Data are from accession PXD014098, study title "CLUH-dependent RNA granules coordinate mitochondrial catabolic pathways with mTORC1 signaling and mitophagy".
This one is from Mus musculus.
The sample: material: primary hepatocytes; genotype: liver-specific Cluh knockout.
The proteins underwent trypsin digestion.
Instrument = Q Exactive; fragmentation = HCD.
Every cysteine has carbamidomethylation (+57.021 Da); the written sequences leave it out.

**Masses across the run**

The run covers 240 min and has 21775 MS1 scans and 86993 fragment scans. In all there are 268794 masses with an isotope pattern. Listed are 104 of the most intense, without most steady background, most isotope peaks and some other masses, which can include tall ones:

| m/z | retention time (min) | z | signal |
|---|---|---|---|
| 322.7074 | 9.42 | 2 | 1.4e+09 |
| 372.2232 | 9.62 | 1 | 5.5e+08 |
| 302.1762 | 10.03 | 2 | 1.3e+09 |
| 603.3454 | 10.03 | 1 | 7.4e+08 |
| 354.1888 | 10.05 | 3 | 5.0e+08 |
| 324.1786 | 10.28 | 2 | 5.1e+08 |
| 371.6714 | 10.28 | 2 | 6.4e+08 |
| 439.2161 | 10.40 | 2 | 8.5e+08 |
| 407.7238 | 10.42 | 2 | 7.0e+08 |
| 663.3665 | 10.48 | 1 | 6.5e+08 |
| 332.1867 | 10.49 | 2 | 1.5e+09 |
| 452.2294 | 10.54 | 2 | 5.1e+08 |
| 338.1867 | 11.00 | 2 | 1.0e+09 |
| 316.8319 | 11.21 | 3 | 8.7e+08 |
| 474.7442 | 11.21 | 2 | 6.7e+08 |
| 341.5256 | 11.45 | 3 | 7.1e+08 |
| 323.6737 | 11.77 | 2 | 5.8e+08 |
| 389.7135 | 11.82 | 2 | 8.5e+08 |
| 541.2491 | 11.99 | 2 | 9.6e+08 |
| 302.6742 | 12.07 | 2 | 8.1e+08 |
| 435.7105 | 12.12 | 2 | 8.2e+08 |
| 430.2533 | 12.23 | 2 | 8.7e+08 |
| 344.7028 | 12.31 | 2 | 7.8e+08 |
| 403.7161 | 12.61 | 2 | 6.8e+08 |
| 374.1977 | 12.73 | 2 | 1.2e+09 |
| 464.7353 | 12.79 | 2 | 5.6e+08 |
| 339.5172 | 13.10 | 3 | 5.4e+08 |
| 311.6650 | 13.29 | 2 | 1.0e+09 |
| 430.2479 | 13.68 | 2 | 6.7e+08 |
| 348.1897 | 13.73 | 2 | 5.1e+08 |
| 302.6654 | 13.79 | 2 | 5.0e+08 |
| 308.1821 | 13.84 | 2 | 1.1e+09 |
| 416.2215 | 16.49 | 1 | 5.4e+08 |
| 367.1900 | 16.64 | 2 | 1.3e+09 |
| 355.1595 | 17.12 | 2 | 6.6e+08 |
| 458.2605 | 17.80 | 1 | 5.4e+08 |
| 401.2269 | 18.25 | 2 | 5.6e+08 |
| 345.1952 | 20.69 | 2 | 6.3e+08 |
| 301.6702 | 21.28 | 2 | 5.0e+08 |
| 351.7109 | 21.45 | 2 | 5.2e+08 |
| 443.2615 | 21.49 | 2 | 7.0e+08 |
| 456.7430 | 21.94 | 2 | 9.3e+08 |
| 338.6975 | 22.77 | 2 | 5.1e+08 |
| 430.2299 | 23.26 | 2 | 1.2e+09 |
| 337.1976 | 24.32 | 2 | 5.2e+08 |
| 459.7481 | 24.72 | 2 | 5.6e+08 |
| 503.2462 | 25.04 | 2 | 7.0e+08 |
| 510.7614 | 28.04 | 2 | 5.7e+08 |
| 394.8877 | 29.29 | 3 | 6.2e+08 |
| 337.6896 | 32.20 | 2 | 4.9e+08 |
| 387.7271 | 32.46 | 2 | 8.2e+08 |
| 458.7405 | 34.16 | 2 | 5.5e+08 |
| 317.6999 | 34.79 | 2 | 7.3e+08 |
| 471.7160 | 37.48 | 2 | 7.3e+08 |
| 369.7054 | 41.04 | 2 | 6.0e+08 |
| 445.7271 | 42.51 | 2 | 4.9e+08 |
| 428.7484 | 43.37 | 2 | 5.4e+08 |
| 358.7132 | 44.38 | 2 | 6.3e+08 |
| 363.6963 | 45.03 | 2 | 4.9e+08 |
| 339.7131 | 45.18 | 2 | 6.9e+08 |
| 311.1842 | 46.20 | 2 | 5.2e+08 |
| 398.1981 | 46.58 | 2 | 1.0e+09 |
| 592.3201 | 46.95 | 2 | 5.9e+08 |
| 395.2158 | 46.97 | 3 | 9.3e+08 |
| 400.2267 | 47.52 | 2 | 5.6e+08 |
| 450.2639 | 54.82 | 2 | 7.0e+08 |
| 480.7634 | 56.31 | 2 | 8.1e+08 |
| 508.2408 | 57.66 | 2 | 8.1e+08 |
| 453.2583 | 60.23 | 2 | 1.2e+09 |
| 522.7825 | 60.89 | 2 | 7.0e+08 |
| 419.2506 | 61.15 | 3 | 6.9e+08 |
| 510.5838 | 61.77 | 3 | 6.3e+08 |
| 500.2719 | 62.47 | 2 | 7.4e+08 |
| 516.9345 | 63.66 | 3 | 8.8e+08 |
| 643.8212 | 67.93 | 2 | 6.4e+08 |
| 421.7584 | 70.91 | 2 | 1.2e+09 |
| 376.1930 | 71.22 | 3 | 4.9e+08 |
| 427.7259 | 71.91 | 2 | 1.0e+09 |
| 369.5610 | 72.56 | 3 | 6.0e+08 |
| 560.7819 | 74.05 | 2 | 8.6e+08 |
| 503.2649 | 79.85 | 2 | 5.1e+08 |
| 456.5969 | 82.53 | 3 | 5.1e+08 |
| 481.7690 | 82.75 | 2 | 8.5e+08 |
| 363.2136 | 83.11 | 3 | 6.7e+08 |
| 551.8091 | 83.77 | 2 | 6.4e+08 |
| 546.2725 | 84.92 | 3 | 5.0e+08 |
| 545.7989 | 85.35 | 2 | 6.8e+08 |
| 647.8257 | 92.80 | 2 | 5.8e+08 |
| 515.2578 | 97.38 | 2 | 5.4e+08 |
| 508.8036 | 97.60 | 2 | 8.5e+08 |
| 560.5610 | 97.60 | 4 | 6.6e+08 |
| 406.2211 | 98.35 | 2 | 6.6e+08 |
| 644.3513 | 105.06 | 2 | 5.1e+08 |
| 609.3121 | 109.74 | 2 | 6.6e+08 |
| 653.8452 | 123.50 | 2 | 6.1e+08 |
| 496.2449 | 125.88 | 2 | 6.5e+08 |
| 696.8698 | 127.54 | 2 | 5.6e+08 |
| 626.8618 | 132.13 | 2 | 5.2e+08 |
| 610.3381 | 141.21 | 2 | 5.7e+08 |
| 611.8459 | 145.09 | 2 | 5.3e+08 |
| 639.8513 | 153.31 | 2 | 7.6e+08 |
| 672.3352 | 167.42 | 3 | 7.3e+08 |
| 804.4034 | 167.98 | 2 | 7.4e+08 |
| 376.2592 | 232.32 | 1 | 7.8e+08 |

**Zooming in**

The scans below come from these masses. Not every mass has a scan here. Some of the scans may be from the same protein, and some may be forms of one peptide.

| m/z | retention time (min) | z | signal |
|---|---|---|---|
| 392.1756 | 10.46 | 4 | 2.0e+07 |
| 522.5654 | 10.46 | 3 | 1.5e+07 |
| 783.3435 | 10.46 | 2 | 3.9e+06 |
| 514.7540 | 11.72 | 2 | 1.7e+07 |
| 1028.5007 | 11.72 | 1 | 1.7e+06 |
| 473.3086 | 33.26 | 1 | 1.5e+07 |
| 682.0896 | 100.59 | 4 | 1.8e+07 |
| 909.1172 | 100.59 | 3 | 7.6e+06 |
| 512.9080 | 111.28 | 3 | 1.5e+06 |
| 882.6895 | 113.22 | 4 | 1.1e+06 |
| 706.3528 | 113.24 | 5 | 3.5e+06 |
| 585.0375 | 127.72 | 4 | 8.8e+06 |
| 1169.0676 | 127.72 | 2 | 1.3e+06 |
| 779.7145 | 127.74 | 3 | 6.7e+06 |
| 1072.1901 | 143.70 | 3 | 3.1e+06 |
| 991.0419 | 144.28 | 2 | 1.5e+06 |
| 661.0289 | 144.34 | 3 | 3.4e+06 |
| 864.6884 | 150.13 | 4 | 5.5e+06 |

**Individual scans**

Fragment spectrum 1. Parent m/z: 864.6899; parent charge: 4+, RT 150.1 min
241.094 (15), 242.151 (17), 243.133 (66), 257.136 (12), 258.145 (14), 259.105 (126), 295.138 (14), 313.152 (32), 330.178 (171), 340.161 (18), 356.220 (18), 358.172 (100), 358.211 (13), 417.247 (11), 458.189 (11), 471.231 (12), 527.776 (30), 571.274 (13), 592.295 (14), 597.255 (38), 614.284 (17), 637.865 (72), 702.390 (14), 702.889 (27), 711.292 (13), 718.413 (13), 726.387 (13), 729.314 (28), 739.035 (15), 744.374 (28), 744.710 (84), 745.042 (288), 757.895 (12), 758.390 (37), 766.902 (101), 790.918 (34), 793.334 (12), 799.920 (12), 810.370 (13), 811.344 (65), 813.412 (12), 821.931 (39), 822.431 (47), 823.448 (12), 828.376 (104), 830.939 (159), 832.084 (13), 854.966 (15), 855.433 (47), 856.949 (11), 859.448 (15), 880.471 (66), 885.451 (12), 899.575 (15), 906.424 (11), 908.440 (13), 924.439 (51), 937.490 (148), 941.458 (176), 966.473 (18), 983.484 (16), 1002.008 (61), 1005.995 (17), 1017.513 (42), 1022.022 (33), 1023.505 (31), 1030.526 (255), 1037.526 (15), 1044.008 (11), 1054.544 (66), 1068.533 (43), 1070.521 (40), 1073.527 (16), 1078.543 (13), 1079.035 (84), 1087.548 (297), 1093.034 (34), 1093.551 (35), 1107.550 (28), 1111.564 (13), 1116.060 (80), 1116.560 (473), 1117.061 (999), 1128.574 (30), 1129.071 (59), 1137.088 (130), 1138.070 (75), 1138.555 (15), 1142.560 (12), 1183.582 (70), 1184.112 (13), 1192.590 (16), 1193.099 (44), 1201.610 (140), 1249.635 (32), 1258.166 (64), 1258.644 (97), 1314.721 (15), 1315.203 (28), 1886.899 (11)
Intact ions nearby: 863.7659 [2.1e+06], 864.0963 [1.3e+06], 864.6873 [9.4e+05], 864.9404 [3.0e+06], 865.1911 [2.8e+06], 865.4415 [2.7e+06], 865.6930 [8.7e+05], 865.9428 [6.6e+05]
Peptide: AGLENEDVIIEVNGENVQEEPYDRVVERIK
Match confidence: 99%
Protein: Na(+)/H(+) exchange regulatory cofactor NHE-RF3 (Pdzk1, Q9JIL4)
Explained peaks: 242.151 b(3), 243.133 internal LE, 356.220 internal IIE, 458.189 internal NEDV, 597.255 b(6)-NH3, 614.284 b(6), 637.865 y(10)^2, 702.390 y(11)^2, 711.292 b(7)-H2O, 729.314 b(7), 757.895 y(12)-H2O^2, 758.390 y(19)^3, 766.902 y(12)^2, 810.370 b(8)-H2O, 811.344 b(8)-NH3, 821.931 y(13)-H2O^2, 822.431 y(13)-NH3^2, 828.376 b(8), 830.939 y(13)^2, 880.471 y(14)^2, 899.575 y(7), 924.439 b(9)-NH3, 937.490 y(15)^2, 941.458 b(9), 1002.008 y(16)^2, 1022.022 y(17)-NH3^2, 1030.526 y(17)^2, 1037.526 b(10)-NH3, 1054.544 b(10), 1078.543 y(18)-H2O^2, 1079.035 y(18)-NH3^2, 1087.548 y(18)^2, 1128.574 y(19)-NH3^2, 1129.071 y(19)-NH3^2 isotope, 1137.088 y(19)^2, 1183.582 b(11), 1192.590 y(20)-H2O^2, 1193.099 y(20)-NH3^2, 1201.610 y(20)^2, 1249.635 y(21)-NH3^2, 1258.166 y(21)^2

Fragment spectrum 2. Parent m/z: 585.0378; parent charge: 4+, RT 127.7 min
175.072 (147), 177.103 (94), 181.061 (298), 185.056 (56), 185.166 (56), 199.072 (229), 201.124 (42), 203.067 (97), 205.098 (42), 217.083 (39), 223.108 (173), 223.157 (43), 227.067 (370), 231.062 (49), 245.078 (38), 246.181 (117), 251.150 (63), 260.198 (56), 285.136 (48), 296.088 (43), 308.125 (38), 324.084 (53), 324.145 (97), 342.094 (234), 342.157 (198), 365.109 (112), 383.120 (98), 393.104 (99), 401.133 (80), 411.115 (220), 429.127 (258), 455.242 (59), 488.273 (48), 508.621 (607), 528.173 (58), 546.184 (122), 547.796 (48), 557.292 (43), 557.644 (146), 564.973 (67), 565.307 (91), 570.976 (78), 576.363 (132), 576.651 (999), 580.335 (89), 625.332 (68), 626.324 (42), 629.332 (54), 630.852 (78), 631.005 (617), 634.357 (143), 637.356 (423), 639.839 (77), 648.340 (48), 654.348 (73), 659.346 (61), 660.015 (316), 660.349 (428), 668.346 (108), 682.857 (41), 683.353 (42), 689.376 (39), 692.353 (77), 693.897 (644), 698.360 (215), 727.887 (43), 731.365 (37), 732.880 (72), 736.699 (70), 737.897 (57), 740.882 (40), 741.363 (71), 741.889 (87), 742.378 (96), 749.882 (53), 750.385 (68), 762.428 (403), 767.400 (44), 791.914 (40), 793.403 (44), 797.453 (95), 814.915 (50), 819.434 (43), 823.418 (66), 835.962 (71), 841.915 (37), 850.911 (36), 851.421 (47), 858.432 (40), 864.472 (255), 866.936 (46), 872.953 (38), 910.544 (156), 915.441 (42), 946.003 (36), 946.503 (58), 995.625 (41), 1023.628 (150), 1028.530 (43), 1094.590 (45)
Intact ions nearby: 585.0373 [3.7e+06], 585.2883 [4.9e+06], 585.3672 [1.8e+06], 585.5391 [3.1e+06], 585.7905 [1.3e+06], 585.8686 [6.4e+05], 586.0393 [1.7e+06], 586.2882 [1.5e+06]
Peptide: EDDSYGFHLNAIRGQPGSFVK
Match confidence: 99%
Protein: Na(+)/H(+) exchange regulatory cofactor NHE-RF3 (Pdzk1, Q9JIL4)
Explained peaks: 175.072 internal DS-CO, 177.103 internal GF-CO, 185.056 internal DS-H2O, 203.067 internal DS, 205.098 internal GF, 217.083 a(2), 223.157 internal HL-CO, 227.067 b(2)-H2O, 231.062 internal DD, 245.078 b(2), 246.181 y(2), 251.150 internal HL, 285.136 internal FH, 308.125 internal SYG, 342.094 b(3)-H2O, 342.157 internal GFH, 429.127 b(4)-H2O, 455.242 internal GFHL, 488.273 y(9)^2, 508.621 y(14)^3, 557.644 y(15)^3, 576.651 y(16)^3, 580.335 y(11)^2, 631.005 y(17)^3, 634.357 y(6), 637.356 y(12)^2, 660.015 y(18)^3, 660.349 y(18)^3 isotope, 693.897 y(13)^2, 698.360 y(19)^3, 736.699 y(20)^3, 819.434 y(8), 835.962 y(15)^2, 864.472 y(16)^2, 946.003 y(17)^2, 946.503 y(17)^2 isotope

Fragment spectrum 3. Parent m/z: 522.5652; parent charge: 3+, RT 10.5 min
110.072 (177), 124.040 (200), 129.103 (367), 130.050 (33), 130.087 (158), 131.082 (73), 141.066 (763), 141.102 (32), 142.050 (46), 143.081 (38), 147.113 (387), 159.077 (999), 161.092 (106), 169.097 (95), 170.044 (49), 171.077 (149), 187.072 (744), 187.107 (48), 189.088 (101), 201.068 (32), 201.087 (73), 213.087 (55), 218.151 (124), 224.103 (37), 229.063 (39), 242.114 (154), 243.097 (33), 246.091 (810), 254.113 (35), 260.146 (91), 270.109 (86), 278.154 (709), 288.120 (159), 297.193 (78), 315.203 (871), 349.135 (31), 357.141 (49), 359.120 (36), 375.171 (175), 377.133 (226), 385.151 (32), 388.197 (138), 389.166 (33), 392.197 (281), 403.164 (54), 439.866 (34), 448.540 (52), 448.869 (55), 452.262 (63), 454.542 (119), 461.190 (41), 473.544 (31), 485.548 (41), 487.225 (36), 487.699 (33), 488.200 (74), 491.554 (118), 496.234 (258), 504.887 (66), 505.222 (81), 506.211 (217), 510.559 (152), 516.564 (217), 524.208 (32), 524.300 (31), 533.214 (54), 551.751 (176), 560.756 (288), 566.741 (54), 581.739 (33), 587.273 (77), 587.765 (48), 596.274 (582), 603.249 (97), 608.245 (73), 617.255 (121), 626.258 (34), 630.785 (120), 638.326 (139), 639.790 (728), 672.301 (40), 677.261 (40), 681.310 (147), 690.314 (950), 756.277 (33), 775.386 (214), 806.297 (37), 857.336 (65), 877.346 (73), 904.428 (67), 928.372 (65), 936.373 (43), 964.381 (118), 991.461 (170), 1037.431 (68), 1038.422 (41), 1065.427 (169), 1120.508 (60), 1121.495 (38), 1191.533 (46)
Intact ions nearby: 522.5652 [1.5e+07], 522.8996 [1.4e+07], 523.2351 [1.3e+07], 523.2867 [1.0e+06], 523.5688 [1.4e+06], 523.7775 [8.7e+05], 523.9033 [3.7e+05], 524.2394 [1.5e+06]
Peptide: GETSAESEHDAHPAK
Match confidence: 99%
Protein: Na(+)/H(+) exchange regulatory cofactor NHE-RF3 (Pdzk1, Q9JIL4)
Explained peaks: 110.072 imm(H), 129.103 y(1)-H2O, 130.087 y(1)-NH3, 141.102 internal PA-CO, 147.113 y(1), 159.077 a(2), 161.092 internal TS-CO, 169.097 internal PA, 171.077 internal TS-H2O, 187.072 b(2), 189.088 internal TS, 201.087 internal AE, 218.151 y(2), 270.109 b(3)-H2O, 288.120 b(3), 297.193 y(3)-H2O, 315.203 y(3), 357.141 b(4)-H2O, 388.197 y(7)^2, 389.166 internal ETSA, 452.262 y(4), 461.190 internal HDAH, 487.225 y(9)-H2O^2, 496.234 y(9)^2, 516.564 precursor-H2O^3, 551.751 y(10)-H2O^2, 560.756 y(10)^2, 587.273 y(11)-H2O^2, 587.765 y(11)-NH3^2, 596.274 y(11)^2, 630.785 y(12)-H2O^2, 638.326 y(6), 639.790 y(12)^2, 681.310 y(13)-H2O^2, 690.314 y(13)^2, 775.386 y(7), 904.428 y(8), 928.372 b(9), 991.461 y(9), 1120.508 y(10), 1191.533 y(11)

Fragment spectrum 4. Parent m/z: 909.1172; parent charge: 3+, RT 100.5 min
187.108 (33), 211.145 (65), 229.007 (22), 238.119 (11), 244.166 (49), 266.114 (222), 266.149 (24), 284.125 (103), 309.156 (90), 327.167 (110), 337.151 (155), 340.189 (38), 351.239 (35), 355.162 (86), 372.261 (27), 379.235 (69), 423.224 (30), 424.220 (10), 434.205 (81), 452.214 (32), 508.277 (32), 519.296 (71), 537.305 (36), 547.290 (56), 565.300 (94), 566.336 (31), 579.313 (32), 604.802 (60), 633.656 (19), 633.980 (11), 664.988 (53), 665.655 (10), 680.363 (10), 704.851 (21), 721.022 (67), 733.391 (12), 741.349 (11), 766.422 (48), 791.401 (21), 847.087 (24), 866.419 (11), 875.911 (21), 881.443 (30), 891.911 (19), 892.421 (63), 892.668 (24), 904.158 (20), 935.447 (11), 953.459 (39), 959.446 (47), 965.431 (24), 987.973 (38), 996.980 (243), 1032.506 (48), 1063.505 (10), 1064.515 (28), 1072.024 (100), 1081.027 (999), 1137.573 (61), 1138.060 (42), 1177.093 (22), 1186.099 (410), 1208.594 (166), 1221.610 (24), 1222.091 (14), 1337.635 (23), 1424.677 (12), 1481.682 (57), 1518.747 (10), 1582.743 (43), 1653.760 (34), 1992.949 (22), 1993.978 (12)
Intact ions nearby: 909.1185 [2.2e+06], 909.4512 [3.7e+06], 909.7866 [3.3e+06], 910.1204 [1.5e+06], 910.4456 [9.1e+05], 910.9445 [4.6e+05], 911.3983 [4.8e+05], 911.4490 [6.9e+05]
Peptide: EGPAPIPAPLEATGSEPTEDAEGHKPK
Match confidence: 99%
Protein: Na(+)/H(+) exchange regulatory cofactor NHE-RF3 (Pdzk1, Q9JIL4)
Explained peaks: 211.145 internal PI, 244.166 y(2), 266.114 b(3)-H2O, 266.149 internal PAP, 284.125 b(3), 327.167 a(4), 337.151 b(4)-H2O, 340.189 internal PLE, 355.162 b(4), 372.261 y(3), 379.235 internal PAPI, 424.220 a(5), 434.205 b(5)-H2O, 452.214 b(5), 508.277 internal PAPLE, 537.305 a(6), 547.290 b(6)-H2O, 565.300 b(6), 566.336 y(5), 579.313 internal PAPLEA, 604.802 y(11)^2, 733.391 b(8), 741.349 y(14)^2, 766.422 y(7), 881.443 y(8), 891.911 y(17)^2, 987.973 y(19)-H2O^2, 996.980 y(19)^2, 1032.506 y(20)^2, 1072.024 y(21)-H2O^2, 1081.027 y(21)^2, 1137.573 y(22)^2, 1177.093 y(23)-H2O^2, 1186.099 y(23)^2, 1208.594 y(11), 1221.610 y(24)^2, 1337.635 y(12), 1424.677 y(13), 1481.682 y(14), 1582.743 y(15), 1653.760 y(16), 1992.949 y(19)

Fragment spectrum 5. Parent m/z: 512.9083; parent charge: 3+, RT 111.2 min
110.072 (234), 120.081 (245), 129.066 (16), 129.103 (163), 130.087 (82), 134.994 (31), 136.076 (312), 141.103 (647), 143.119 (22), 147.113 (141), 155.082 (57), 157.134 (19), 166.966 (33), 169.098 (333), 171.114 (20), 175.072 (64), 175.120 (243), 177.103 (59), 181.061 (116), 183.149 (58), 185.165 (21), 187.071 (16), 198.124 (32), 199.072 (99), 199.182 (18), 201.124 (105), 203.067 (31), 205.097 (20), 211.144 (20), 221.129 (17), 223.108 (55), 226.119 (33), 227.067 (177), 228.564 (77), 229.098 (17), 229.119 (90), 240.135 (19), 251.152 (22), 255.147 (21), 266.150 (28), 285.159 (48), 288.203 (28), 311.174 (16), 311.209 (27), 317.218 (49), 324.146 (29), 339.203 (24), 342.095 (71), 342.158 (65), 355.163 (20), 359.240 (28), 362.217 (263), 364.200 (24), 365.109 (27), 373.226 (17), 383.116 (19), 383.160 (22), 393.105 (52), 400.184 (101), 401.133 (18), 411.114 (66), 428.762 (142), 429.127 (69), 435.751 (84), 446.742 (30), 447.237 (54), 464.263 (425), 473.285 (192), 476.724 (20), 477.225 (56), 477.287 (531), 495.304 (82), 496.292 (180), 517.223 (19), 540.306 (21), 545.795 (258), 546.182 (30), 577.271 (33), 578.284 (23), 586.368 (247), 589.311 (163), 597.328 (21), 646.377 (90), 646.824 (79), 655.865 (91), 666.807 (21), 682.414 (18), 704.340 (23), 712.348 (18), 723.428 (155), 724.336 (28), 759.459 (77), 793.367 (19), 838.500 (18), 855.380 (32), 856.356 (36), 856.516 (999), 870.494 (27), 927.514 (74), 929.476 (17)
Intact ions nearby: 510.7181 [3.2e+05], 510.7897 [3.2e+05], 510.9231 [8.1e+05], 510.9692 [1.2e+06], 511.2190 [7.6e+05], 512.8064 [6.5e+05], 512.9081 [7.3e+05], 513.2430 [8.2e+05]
Relative to scan 2, this peptide measures about 800.42 Da lighter. Moved by the same mass, divided by the ion's charge: scan 2's y(15)^2 to 435.751 (y(7)^2 here), y(16)^2 to 464.263 (y(8)^2 here), y(17)^2 to 545.795 (y(9)^2 here).
Peptide: EDDSYGFHLNAIR
Match confidence: 99%
Protein: Na(+)/H(+) exchange regulatory cofactor NHE-RF3 (Pdzk1, Q9JIL4)
Explained peaks: 110.072 imm(H), 120.081 imm(F), 136.076 imm(Y), 175.120 y(1), 227.067 b(2)-H2O, 288.203 y(2), 342.095 b(3)-H2O, 342.158 internal GFH, 359.240 y(3), 362.217 y(6)^2, 429.127 b(4)-H2O, 435.751 y(7)^2, 464.263 y(8)^2, 473.285 y(4), 545.795 y(9)^2, 586.368 y(5), 589.311 y(10)^2, 646.824 y(11)^2, 704.340 y(12)^2, 723.428 y(6), 870.494 y(7), 927.514 y(8)

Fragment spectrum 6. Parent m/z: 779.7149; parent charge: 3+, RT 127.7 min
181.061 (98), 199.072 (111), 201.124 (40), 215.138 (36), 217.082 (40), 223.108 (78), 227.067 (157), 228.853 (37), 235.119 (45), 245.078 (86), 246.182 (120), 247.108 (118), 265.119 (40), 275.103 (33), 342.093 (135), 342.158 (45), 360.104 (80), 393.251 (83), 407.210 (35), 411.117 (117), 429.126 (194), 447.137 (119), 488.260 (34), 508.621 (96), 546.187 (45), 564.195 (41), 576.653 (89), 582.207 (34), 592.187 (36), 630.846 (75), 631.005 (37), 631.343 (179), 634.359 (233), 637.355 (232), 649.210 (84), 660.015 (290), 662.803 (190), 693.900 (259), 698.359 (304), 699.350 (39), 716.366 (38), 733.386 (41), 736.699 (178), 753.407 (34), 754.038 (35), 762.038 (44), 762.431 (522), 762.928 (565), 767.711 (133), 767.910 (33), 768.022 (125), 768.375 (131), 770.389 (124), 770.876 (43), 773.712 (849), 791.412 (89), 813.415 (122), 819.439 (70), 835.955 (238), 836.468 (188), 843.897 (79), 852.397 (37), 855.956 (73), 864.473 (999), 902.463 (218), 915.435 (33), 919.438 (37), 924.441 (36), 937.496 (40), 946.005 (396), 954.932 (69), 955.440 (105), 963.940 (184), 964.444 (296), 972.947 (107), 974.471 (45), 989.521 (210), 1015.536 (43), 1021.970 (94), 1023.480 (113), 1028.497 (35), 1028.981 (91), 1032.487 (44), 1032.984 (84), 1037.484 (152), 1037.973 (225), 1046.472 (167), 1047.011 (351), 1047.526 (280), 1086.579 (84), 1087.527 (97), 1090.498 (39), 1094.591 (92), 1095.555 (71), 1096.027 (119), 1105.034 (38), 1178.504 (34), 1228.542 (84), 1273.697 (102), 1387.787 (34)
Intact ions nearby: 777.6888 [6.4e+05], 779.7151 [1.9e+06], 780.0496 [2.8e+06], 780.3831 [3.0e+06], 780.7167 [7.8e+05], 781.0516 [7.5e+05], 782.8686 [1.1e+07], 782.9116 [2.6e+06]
The same neutral mass as scan 2, at another charge and at about the same time. Recurring here: scan 2's y(12)^2, y(13)^2, y(15)^2, y(16)^2, y(17)^2, y(18)^3, y(19)^3 and y(20)^3.
Peptide: EDDSYGFHLNAIRGQPGSFVK
Match confidence: 99%
Protein: Na(+)/H(+) exchange regulatory cofactor NHE-RF3 (Pdzk1, Q9JIL4)
Explained peaks: 217.082 a(2), 227.067 b(2)-H2O, 245.078 b(2), 246.182 y(2), 342.093 b(3)-H2O, 342.158 internal GFH, 360.104 b(3), 393.251 y(3), 429.126 b(4)-H2O, 447.137 b(4), 592.187 b(5)-H2O, 634.359 y(6), 637.355 y(12)^2, 649.210 b(6)-H2O, 660.015 y(18)^3, 693.900 y(13)^2, 698.359 y(19)^3, 736.699 y(20)^3, 762.431 y(14)^2, 762.928 y(14)^2 isotope, 773.712 precursor-H2O^3, 819.439 y(8), 835.955 y(15)^2, 852.397 b(15)^2, 855.956 y(16)-NH3^2, 864.473 y(16)^2, 937.496 y(17)-NH3^2, 946.005 y(17)^2, 963.940 b(18)-H2O^2, 964.444 b(18)-NH3^2, 972.947 b(18)^2, 989.521 y(18)^2, 1037.484 b(19)-H2O^2, 1037.973 b(19)-NH3^2, 1046.472 b(19)^2, 1095.555 y(20)-H2O^2, 1096.027 b(20)^2, 1273.697 y(12)

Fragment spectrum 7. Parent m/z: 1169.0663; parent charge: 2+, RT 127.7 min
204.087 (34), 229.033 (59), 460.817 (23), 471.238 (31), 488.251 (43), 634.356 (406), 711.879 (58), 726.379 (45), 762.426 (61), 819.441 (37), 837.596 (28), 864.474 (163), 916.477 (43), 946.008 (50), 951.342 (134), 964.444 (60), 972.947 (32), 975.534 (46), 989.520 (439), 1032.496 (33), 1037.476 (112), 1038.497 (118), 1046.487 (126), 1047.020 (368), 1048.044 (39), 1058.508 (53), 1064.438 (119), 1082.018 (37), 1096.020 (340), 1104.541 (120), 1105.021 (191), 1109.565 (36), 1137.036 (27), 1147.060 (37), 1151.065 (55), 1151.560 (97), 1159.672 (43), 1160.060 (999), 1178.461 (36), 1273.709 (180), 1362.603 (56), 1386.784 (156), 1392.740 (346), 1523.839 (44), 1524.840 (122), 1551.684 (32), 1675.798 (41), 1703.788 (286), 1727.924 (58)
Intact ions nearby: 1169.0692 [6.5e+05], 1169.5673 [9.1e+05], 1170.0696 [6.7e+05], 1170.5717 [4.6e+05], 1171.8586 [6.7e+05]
The same neutral mass as scan 2, at another charge and at about the same time. Shared peaks include scan 2's y(6), y(8), y(16)^2 and y(17)^2.
Peptide: EDDSYGFHLNAIRGQPGSFVK
Match confidence: 99%
Protein: Na(+)/H(+) exchange regulatory cofactor NHE-RF3 (Pdzk1, Q9JIL4)
Explained peaks: 488.251 internal PGSFV, 634.356 y(6), 762.426 y(7), 819.441 y(8), 864.474 y(16)^2, 946.008 y(17)^2, 951.342 b(8), 964.444 b(18)-NH3^2, 972.947 b(18)^2, 975.534 y(9), 989.520 y(18)^2, 1037.476 b(19)-H2O^2, 1046.487 b(19)^2, 1047.020 y(19)^2, 1064.438 b(9), 1096.020 b(20)^2, 1104.541 y(20)^2, 1159.672 y(11), 1160.060 precursor-H2O^2, 1178.461 b(10), 1273.709 y(12), 1362.603 b(12), 1386.784 y(13), 1523.839 y(14), 1675.798 a(15), 1703.788 b(15), 1727.924 y(16)

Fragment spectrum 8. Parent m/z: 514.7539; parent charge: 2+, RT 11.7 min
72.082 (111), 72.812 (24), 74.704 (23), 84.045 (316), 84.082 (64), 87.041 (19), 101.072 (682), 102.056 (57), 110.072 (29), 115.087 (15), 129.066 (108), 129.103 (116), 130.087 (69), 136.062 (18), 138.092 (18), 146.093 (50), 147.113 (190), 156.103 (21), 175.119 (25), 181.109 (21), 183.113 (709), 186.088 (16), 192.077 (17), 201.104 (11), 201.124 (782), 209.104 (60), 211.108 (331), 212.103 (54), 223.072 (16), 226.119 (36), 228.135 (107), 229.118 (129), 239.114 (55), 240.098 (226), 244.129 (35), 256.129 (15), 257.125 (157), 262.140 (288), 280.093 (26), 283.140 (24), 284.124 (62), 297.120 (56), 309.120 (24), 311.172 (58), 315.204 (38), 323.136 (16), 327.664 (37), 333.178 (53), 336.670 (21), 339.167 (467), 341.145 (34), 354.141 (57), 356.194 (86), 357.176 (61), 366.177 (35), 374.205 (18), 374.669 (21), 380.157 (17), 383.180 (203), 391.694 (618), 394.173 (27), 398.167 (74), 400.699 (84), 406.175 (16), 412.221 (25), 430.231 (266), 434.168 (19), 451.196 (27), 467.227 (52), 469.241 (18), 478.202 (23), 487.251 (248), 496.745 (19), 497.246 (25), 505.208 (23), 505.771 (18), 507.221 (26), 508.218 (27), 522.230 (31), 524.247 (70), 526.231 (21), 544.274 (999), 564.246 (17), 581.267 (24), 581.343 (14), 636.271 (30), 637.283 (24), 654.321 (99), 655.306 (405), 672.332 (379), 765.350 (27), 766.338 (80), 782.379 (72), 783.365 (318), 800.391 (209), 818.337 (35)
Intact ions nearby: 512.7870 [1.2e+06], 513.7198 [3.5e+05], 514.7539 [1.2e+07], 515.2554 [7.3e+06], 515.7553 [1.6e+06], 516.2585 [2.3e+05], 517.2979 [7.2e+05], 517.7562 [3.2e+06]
Peptide: EVQQGGPADK
Match confidence: 99%
Protein: Na(+)/H(+) exchange regulatory cofactor NHE-RF3 (Pdzk1, Q9JIL4)
Explained peaks: 72.082 imm(V), 84.045 imm(E-H2O), 84.082 imm(K-NH3), 101.072 imm(Q), 102.056 a(1), 129.103 y(1)-H2O, 130.087 y(1)-NH3, 147.113 y(1), 186.088 internal QG, 201.124 a(2), 211.108 b(2)-H2O, 212.103 internal GGP, 226.119 internal GPA, 228.135 internal VQ, 229.118 b(2), 244.129 y(5)^2, 257.125 internal QQ, 262.140 y(2), 283.140 internal GGPA, 284.124 internal PAD, 327.664 y(7)-H2O^2, 333.178 y(3), 336.670 y(7)^2, 339.167 b(3)-H2O, 341.145 internal GPAD, 356.194 internal VQQ, 357.176 b(3), 391.694 y(8)-H2O^2, 400.699 y(8)^2, 412.221 y(4)-H2O, 430.231 y(4), 467.227 b(4)-H2O, 469.241 y(5)-H2O, 487.251 y(5), 524.247 b(5)-H2O, 544.274 y(6), 581.267 b(6)-H2O, 654.321 y(7)-H2O, 655.306 y(7)-NH3, 672.332 y(7), 782.379 y(8)-H2O, 783.365 y(8)-NH3, 800.391 y(8)

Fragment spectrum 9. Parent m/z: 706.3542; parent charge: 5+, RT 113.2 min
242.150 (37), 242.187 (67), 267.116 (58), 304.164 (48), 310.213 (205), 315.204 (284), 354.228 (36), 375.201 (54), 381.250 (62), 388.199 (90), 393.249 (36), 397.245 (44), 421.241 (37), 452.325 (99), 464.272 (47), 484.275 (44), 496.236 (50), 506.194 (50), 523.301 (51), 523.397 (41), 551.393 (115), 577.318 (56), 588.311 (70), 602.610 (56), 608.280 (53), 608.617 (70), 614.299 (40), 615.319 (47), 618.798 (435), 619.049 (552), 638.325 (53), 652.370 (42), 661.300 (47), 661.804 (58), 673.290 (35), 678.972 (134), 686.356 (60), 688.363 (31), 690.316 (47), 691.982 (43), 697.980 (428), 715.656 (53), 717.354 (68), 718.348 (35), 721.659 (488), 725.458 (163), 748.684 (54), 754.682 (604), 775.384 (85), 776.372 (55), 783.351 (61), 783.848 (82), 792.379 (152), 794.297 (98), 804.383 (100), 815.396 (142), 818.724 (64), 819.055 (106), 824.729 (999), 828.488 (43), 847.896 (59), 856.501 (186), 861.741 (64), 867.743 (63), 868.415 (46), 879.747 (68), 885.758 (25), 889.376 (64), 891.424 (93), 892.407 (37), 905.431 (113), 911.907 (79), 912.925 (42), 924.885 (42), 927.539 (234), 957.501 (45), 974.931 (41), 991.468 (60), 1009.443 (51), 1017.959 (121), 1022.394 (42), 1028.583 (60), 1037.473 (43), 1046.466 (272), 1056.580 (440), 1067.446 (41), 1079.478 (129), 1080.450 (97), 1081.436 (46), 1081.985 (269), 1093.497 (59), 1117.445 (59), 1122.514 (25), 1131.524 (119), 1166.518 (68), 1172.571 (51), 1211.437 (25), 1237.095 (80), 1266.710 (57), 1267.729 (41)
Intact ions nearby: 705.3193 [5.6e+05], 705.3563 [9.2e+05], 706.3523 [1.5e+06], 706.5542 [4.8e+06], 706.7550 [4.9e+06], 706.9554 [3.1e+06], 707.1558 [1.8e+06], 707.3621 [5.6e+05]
Relative to scan 3, the neutral mass is about 1962.06 Da heavier. The peaks in common include that scan's y(3), y(6), y(7), y(7)^2, y(9), y(9)^2 and y(13)^2.
Peptide: KIPIVSSMAEPLVAGPDEKGETSAESEHDAHPAK
Match confidence: 99%
Protein: Na(+)/H(+) exchange regulatory cofactor NHE-RF3 (Pdzk1, Q9JIL4)
Explained peaks: 242.187 b(2), 310.213 internal PIV, 315.204 y(3), 354.228 b(7)-H2O^2, 381.250 internal PLVA, 388.199 y(7)^2, 397.245 internal PIVS, 452.325 b(4), 464.272 b(9)^2, 484.275 internal PIVSS, 496.236 y(9)^2, 523.301 y(5), 523.397 a(5), 551.393 b(5), 577.318 b(11)^2, 608.280 y(17)^3, 608.617 y(17)^3 isotope, 615.319 internal PIVSSM, 638.325 y(6), 678.972 y(19)^3, 690.316 y(13)^2, 697.980 y(20)^3, 721.659 y(21)^3, 725.458 b(7), 754.682 y(22)^3, 775.384 y(7), 783.351 y(15)^2, 783.848 y(15)^2 isotope, 792.379 y(23)^3, 824.729 y(24)^3, 856.501 b(8), 867.743 y(25)^3, 891.424 y(26)^3, 911.907 y(17)^2, 927.539 b(9), 991.468 y(9), 1009.443 y(19)-NH3^2, 1017.959 y(19)^2, 1028.583 a(10), 1037.473 y(20)-H2O^2, 1046.466 y(20)^2, 1056.580 b(10), 1081.985 y(21)^2, 1122.514 y(22)-H2O^2, 1131.524 y(22)^2, 1266.710 b(12)

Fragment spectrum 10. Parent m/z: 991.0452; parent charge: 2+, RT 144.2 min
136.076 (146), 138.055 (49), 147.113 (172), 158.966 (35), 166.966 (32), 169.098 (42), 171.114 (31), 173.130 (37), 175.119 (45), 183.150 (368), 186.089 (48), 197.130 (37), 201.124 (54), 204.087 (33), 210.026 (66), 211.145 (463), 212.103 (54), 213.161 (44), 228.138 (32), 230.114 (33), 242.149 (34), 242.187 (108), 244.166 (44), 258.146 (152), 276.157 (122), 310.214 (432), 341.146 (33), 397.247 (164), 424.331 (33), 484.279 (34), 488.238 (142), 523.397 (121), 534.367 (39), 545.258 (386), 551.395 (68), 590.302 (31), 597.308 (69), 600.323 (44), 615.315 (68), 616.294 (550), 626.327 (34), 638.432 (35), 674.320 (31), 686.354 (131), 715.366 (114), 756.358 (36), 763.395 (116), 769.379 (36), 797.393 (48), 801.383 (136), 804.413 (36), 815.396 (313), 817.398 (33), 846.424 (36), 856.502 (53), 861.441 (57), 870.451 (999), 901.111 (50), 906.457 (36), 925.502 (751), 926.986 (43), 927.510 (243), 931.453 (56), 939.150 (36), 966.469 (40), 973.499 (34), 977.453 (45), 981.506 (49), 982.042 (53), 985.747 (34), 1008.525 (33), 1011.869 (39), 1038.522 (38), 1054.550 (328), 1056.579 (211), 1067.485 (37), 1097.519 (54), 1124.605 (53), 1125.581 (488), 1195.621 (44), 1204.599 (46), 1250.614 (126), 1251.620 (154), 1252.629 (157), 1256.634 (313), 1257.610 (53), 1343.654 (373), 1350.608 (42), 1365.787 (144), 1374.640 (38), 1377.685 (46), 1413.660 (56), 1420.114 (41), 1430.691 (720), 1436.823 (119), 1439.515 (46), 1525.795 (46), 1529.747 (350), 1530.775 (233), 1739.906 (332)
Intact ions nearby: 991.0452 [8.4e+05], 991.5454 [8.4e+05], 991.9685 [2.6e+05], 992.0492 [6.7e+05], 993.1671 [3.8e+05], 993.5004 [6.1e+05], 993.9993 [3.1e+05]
Against scan 9, the neutral mass is about 1546.66 Da lighter. Shared peaks include that scan's b(2), b(5), b(8) and b(10).
Peptide: KIPIVSSMAEPLVAGPDEK
Match confidence: 90%
Protein: Na(+)/H(+) exchange regulatory cofactor NHE-RF3 (Pdzk1, Q9JIL4)
Explained peaks: 147.113 y(1), 171.114 internal VA, 183.150 internal IP-CO, 211.145 internal IP, 213.161 internal IV, 228.138 internal VAG, 242.187 b(2), 258.146 y(2)-H2O, 276.157 y(2), 310.214 internal PIV, 341.146 internal AGPD, 397.247 internal PIVS, 484.279 internal PIVSS, 488.238 y(4), 523.397 a(5), 534.367 b(5)-NH3, 545.258 y(5), 551.395 b(5), 616.294 y(6), 638.432 b(6), 715.366 y(7), 856.502 b(8), 861.441 y(17)-H2O^2, 870.451 y(17)^2, 925.502 y(9), 926.986 y(18)^2, 982.042 precursor-H2O^2, 1054.550 y(10), 1056.579 b(10), 1125.581 y(11), 1256.634 y(12), 1343.654 y(13), 1365.787 b(13), 1413.660 y(14)-NH3, 1430.691 y(14), 1436.823 b(14), 1529.747 y(15), 1739.906 y(17)

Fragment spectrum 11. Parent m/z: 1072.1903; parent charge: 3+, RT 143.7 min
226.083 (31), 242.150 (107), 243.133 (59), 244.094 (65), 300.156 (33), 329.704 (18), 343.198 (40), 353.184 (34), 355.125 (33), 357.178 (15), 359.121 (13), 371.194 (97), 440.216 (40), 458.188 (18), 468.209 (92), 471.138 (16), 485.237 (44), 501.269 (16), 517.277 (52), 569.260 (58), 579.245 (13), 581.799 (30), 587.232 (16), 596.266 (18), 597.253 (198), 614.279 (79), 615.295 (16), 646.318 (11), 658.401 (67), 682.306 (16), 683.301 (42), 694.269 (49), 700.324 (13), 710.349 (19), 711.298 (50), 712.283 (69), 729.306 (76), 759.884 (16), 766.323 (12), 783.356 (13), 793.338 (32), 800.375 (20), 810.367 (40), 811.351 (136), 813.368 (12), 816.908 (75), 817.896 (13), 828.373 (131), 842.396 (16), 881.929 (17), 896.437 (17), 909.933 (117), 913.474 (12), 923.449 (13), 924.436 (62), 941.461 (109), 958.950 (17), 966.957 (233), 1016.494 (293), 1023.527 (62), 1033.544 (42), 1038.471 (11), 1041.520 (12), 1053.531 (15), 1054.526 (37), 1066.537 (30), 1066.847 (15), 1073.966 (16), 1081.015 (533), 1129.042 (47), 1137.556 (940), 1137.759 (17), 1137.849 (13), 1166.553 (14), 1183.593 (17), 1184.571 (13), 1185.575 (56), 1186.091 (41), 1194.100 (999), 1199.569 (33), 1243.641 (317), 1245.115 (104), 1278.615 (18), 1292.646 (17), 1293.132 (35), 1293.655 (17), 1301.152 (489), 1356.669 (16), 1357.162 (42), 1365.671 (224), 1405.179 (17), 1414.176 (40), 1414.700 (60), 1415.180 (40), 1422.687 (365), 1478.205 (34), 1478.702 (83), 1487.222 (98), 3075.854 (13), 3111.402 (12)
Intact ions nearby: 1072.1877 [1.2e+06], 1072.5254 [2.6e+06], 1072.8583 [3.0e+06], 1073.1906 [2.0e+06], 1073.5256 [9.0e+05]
Compared with scan 1, the neutral mass is about 241.18 Da lighter. Recurring here: that scan's b(3), b(6), b(7), b(8), b(9) and b(11). Shifted by that mass, divided by the ion's charge: scan 1's y(7) to 658.401 (y(5) here), y(10)^2 to 517.277 (y(8)^2 here), y(11)^2 to 581.799 (y(9)^2 here), y(12)^2 to 646.318 (y(10)^2 here), y(13)^2 to 710.349 (y(11)^2 here).
Peptide: AGLENEDVIIEVNGENVQEEPYDRVVER
Match confidence: 99%
Protein: Na(+)/H(+) exchange regulatory cofactor NHE-RF3 (Pdzk1, Q9JIL4)
Explained peaks: 226.083 internal EN-H2O, 242.150 b(3), 243.133 internal LE, 244.094 internal EN, 300.156 internal GLE, 329.704 y(5)^2, 343.198 a(4), 353.184 b(4)-H2O, 357.178 internal LEN, 359.121 internal NED, 371.194 b(4), 458.188 internal NEDV, 468.209 b(5)-NH3, 485.237 b(5), 517.277 y(8)^2, 581.799 y(9)^2, 596.266 b(6)-H2O, 597.253 b(6)-NH3, 614.279 b(6), 646.318 y(10)^2, 658.401 y(5), 710.349 y(11)^2, 711.298 b(7)-H2O, 712.283 b(7)-NH3, 729.306 b(7), 759.884 y(12)^2, 800.375 a(8), 810.367 b(8)-H2O, 811.351 b(8)-NH3, 816.908 y(13)^2, 828.373 b(8), 909.933 y(15)^2, 923.449 b(9)-H2O, 924.436 b(9)-NH3, 941.461 b(9), 966.957 y(16)^2, 1016.494 y(17)^2, 1033.544 y(8), 1081.015 y(18)^2, 1129.042 y(19)-NH3^2, 1137.556 y(19)^2, 1166.553 b(11)-NH3, 1183.593 b(11), 1185.575 y(20)-NH3^2, 1194.100 y(20)^2, 1243.641 y(21)^2, 1301.152 y(22)^2, 1356.669 y(23)-H2O^2, 1357.162 y(23)-NH3^2, 1365.671 y(23)^2, 1414.176 y(24)-NH3^2, 1422.687 y(24)^2, 1478.205 y(25)-H2O^2, 1478.702 y(25)-NH3^2, 1487.222 y(25)^2

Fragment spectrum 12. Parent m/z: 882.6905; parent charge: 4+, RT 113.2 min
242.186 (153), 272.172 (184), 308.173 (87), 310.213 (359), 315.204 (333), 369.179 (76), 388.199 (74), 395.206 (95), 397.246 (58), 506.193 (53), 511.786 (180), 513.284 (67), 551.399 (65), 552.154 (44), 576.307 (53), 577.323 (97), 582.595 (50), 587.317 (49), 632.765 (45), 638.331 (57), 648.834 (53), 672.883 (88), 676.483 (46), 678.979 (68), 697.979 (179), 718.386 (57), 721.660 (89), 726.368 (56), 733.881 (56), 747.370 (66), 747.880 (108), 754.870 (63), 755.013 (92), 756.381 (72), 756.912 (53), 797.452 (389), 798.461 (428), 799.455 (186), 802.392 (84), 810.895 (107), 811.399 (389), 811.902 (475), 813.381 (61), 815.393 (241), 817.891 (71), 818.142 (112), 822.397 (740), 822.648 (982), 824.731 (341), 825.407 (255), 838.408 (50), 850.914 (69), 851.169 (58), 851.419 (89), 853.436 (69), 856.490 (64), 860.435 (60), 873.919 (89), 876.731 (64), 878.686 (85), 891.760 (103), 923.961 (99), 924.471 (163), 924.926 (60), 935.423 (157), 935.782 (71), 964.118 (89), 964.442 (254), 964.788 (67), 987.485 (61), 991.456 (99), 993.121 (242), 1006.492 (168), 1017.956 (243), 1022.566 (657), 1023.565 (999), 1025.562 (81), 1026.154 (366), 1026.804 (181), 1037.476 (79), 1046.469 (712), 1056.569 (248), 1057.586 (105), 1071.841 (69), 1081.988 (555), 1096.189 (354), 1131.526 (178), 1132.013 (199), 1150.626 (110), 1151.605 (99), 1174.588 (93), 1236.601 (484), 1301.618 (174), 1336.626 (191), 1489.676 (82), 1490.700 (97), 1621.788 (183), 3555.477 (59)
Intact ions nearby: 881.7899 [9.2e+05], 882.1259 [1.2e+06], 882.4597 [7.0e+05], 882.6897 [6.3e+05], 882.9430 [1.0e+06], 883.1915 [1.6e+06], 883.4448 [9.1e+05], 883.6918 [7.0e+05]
Same neutral mass as scan 9, in a different charge state and at about the same time. The peaks in common include scan 9's y(19)^2, y(19)^3, y(20)^2, y(20)^3, y(21)^2, y(21)^3, y(22)^2 and y(24)^3.
Peptide: KIPIVSSMAEPLVAGPDEKGETSAESEHDAHPAK
Match confidence: 90%
Protein: Na(+)/H(+) exchange regulatory cofactor NHE-RF3 (Pdzk1, Q9JIL4)
Explained peaks: 242.186 b(2), 310.213 internal PIV, 315.204 y(3), 388.199 y(7)^2, 397.246 internal PIVS, 551.399 b(5), 577.323 b(11)^2, 638.331 y(6), 678.979 y(19)^3, 697.979 y(20)^3, 721.660 y(21)^3, 822.397 y(32)^4, 822.648 y(32)^4 isotope, 824.731 y(24)^3, 856.490 b(8), 964.118 y(28)^3, 991.456 y(9), 993.121 y(29)^3, 1017.956 y(19)^2, 1026.154 b(30)^3, 1037.476 y(20)-H2O^2, 1046.469 y(20)^2, 1056.569 b(10), 1071.841 b(31)^3, 1081.988 y(21)^2, 1096.189 y(32)^3, 1131.526 y(22)^2, 1236.601 y(24)^2, 1336.626 y(26)^2

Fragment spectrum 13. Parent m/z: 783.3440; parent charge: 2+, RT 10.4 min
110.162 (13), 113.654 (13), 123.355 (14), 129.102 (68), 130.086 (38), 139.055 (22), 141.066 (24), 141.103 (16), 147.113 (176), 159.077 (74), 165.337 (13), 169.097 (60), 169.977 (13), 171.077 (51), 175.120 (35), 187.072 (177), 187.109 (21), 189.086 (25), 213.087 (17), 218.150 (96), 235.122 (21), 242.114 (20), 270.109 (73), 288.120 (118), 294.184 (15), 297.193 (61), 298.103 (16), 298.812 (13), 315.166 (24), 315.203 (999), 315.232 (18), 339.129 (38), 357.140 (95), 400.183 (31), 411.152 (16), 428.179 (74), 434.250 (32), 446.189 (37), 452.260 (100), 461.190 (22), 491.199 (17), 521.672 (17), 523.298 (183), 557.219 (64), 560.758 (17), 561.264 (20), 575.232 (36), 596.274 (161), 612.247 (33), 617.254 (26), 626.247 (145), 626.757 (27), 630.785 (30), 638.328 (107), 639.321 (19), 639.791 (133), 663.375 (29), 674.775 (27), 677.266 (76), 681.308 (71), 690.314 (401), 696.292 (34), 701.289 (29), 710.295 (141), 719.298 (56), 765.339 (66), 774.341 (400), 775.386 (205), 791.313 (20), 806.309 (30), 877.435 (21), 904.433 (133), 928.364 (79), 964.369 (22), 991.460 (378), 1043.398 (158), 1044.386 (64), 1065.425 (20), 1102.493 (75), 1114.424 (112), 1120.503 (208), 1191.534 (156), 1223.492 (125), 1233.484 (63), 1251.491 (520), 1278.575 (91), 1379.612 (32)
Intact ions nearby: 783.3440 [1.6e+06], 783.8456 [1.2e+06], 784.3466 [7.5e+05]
Same neutral mass as scan 3, at another charge and at about the same time. The peaks in common include scan 3's y(8), y(9), y(10), y(10)^2, y(11), y(11)^2, y(12)^2 and y(13)^2.
Peptide: GETSAESEHDAHPAK
Match confidence: 99%
Protein: Na(+)/H(+) exchange regulatory cofactor NHE-RF3 (Pdzk1, Q9JIL4)
Explained peaks: 129.102 y(1)-H2O, 130.086 y(1)-NH3, 141.103 internal PA-CO, 147.113 y(1), 159.077 a(2), 169.097 internal PA, 171.077 internal TS-H2O, 187.072 b(2), 189.086 internal TS, 218.150 y(2), 235.122 internal HP, 270.109 b(3)-H2O, 288.120 b(3), 297.193 y(3)-H2O, 315.203 y(3), 357.140 b(4)-H2O, 428.179 b(5)-H2O, 434.250 y(4)-H2O, 446.189 b(5), 452.260 y(4), 461.190 internal HDAH, 523.298 y(5), 557.219 b(6)-H2O, 560.758 y(10)^2, 561.264 y(10)^2 isotope, 575.232 b(6), 596.274 y(11)^2, 626.247 b(12)^2, 630.785 y(12)-H2O^2, 638.328 y(6), 639.791 y(12)^2, 674.775 b(13)^2, 681.308 y(13)-H2O^2, 690.314 y(13)^2, 701.289 b(14)-H2O^2, 710.295 b(14)^2, 774.341 precursor-H2O^2, 775.386 y(7), 791.313 b(8), 904.433 y(8), 928.364 b(9), 991.460 y(9), 1043.398 b(10), 1102.493 y(10)-H2O, 1114.424 b(11), 1120.503 y(10), 1191.534 y(11), 1223.492 a(12), 1233.484 b(12)-H2O, 1251.491 b(12), 1278.575 y(12), 1379.612 y(13)

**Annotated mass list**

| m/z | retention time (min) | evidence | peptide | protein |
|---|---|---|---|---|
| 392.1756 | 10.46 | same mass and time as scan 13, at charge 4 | GETSAESEHDAHPAK | Pdzk1 |
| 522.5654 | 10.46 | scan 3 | GETSAESEHDAHPAK | Pdzk1 |
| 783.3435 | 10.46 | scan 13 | GETSAESEHDAHPAK | Pdzk1 |
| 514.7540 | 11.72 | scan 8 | EVQQGGPADK | Pdzk1 |
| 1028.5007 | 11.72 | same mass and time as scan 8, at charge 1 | EVQQGGPADK | Pdzk1 |
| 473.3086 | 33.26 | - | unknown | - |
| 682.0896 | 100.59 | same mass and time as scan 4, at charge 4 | EGPAPIPAPLEATGSEPTEDAEGHKPK | Pdzk1 |
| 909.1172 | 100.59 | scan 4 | EGPAPIPAPLEATGSEPTEDAEGHKPK | Pdzk1 |
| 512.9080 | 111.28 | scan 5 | EDDSYGFHLNAIR | Pdzk1 |
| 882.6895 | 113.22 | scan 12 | KIPIVSSMAEPLVAGPDEKGETSAESEHDAHPAK | Pdzk1 |
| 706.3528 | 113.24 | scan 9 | KIPIVSSMAEPLVAGPDEKGETSAESEHDAHPAK | Pdzk1 |
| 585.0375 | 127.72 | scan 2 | EDDSYGFHLNAIRGQPGSFVK | Pdzk1 |
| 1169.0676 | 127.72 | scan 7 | EDDSYGFHLNAIRGQPGSFVK | Pdzk1 |
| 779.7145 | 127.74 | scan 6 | EDDSYGFHLNAIRGQPGSFVK | Pdzk1 |
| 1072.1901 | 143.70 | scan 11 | AGLENEDVIIEVNGENVQEEPYDRVVER | Pdzk1 |
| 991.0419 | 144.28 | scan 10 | KIPIVSSMAEPLVAGPDEK | Pdzk1 |
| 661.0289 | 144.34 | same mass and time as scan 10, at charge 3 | KIPIVSSMAEPLVAGPDEK | Pdzk1 |
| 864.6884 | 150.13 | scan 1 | AGLENEDVIIEVNGENVQEEPYDRVVERIK | Pdzk1 |

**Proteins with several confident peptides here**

- Scans 1, 2, 3, 4, 5, 6, 7, 8, 9, 10, 11, 12 and 13: 9 peptides of Na(+)/H(+) exchange regulatory cofactor NHE-RF3 (Pdzk1, Q9JIL4). These scans cover residues 351-377, 384-444 and 467-500 of its 519 residues.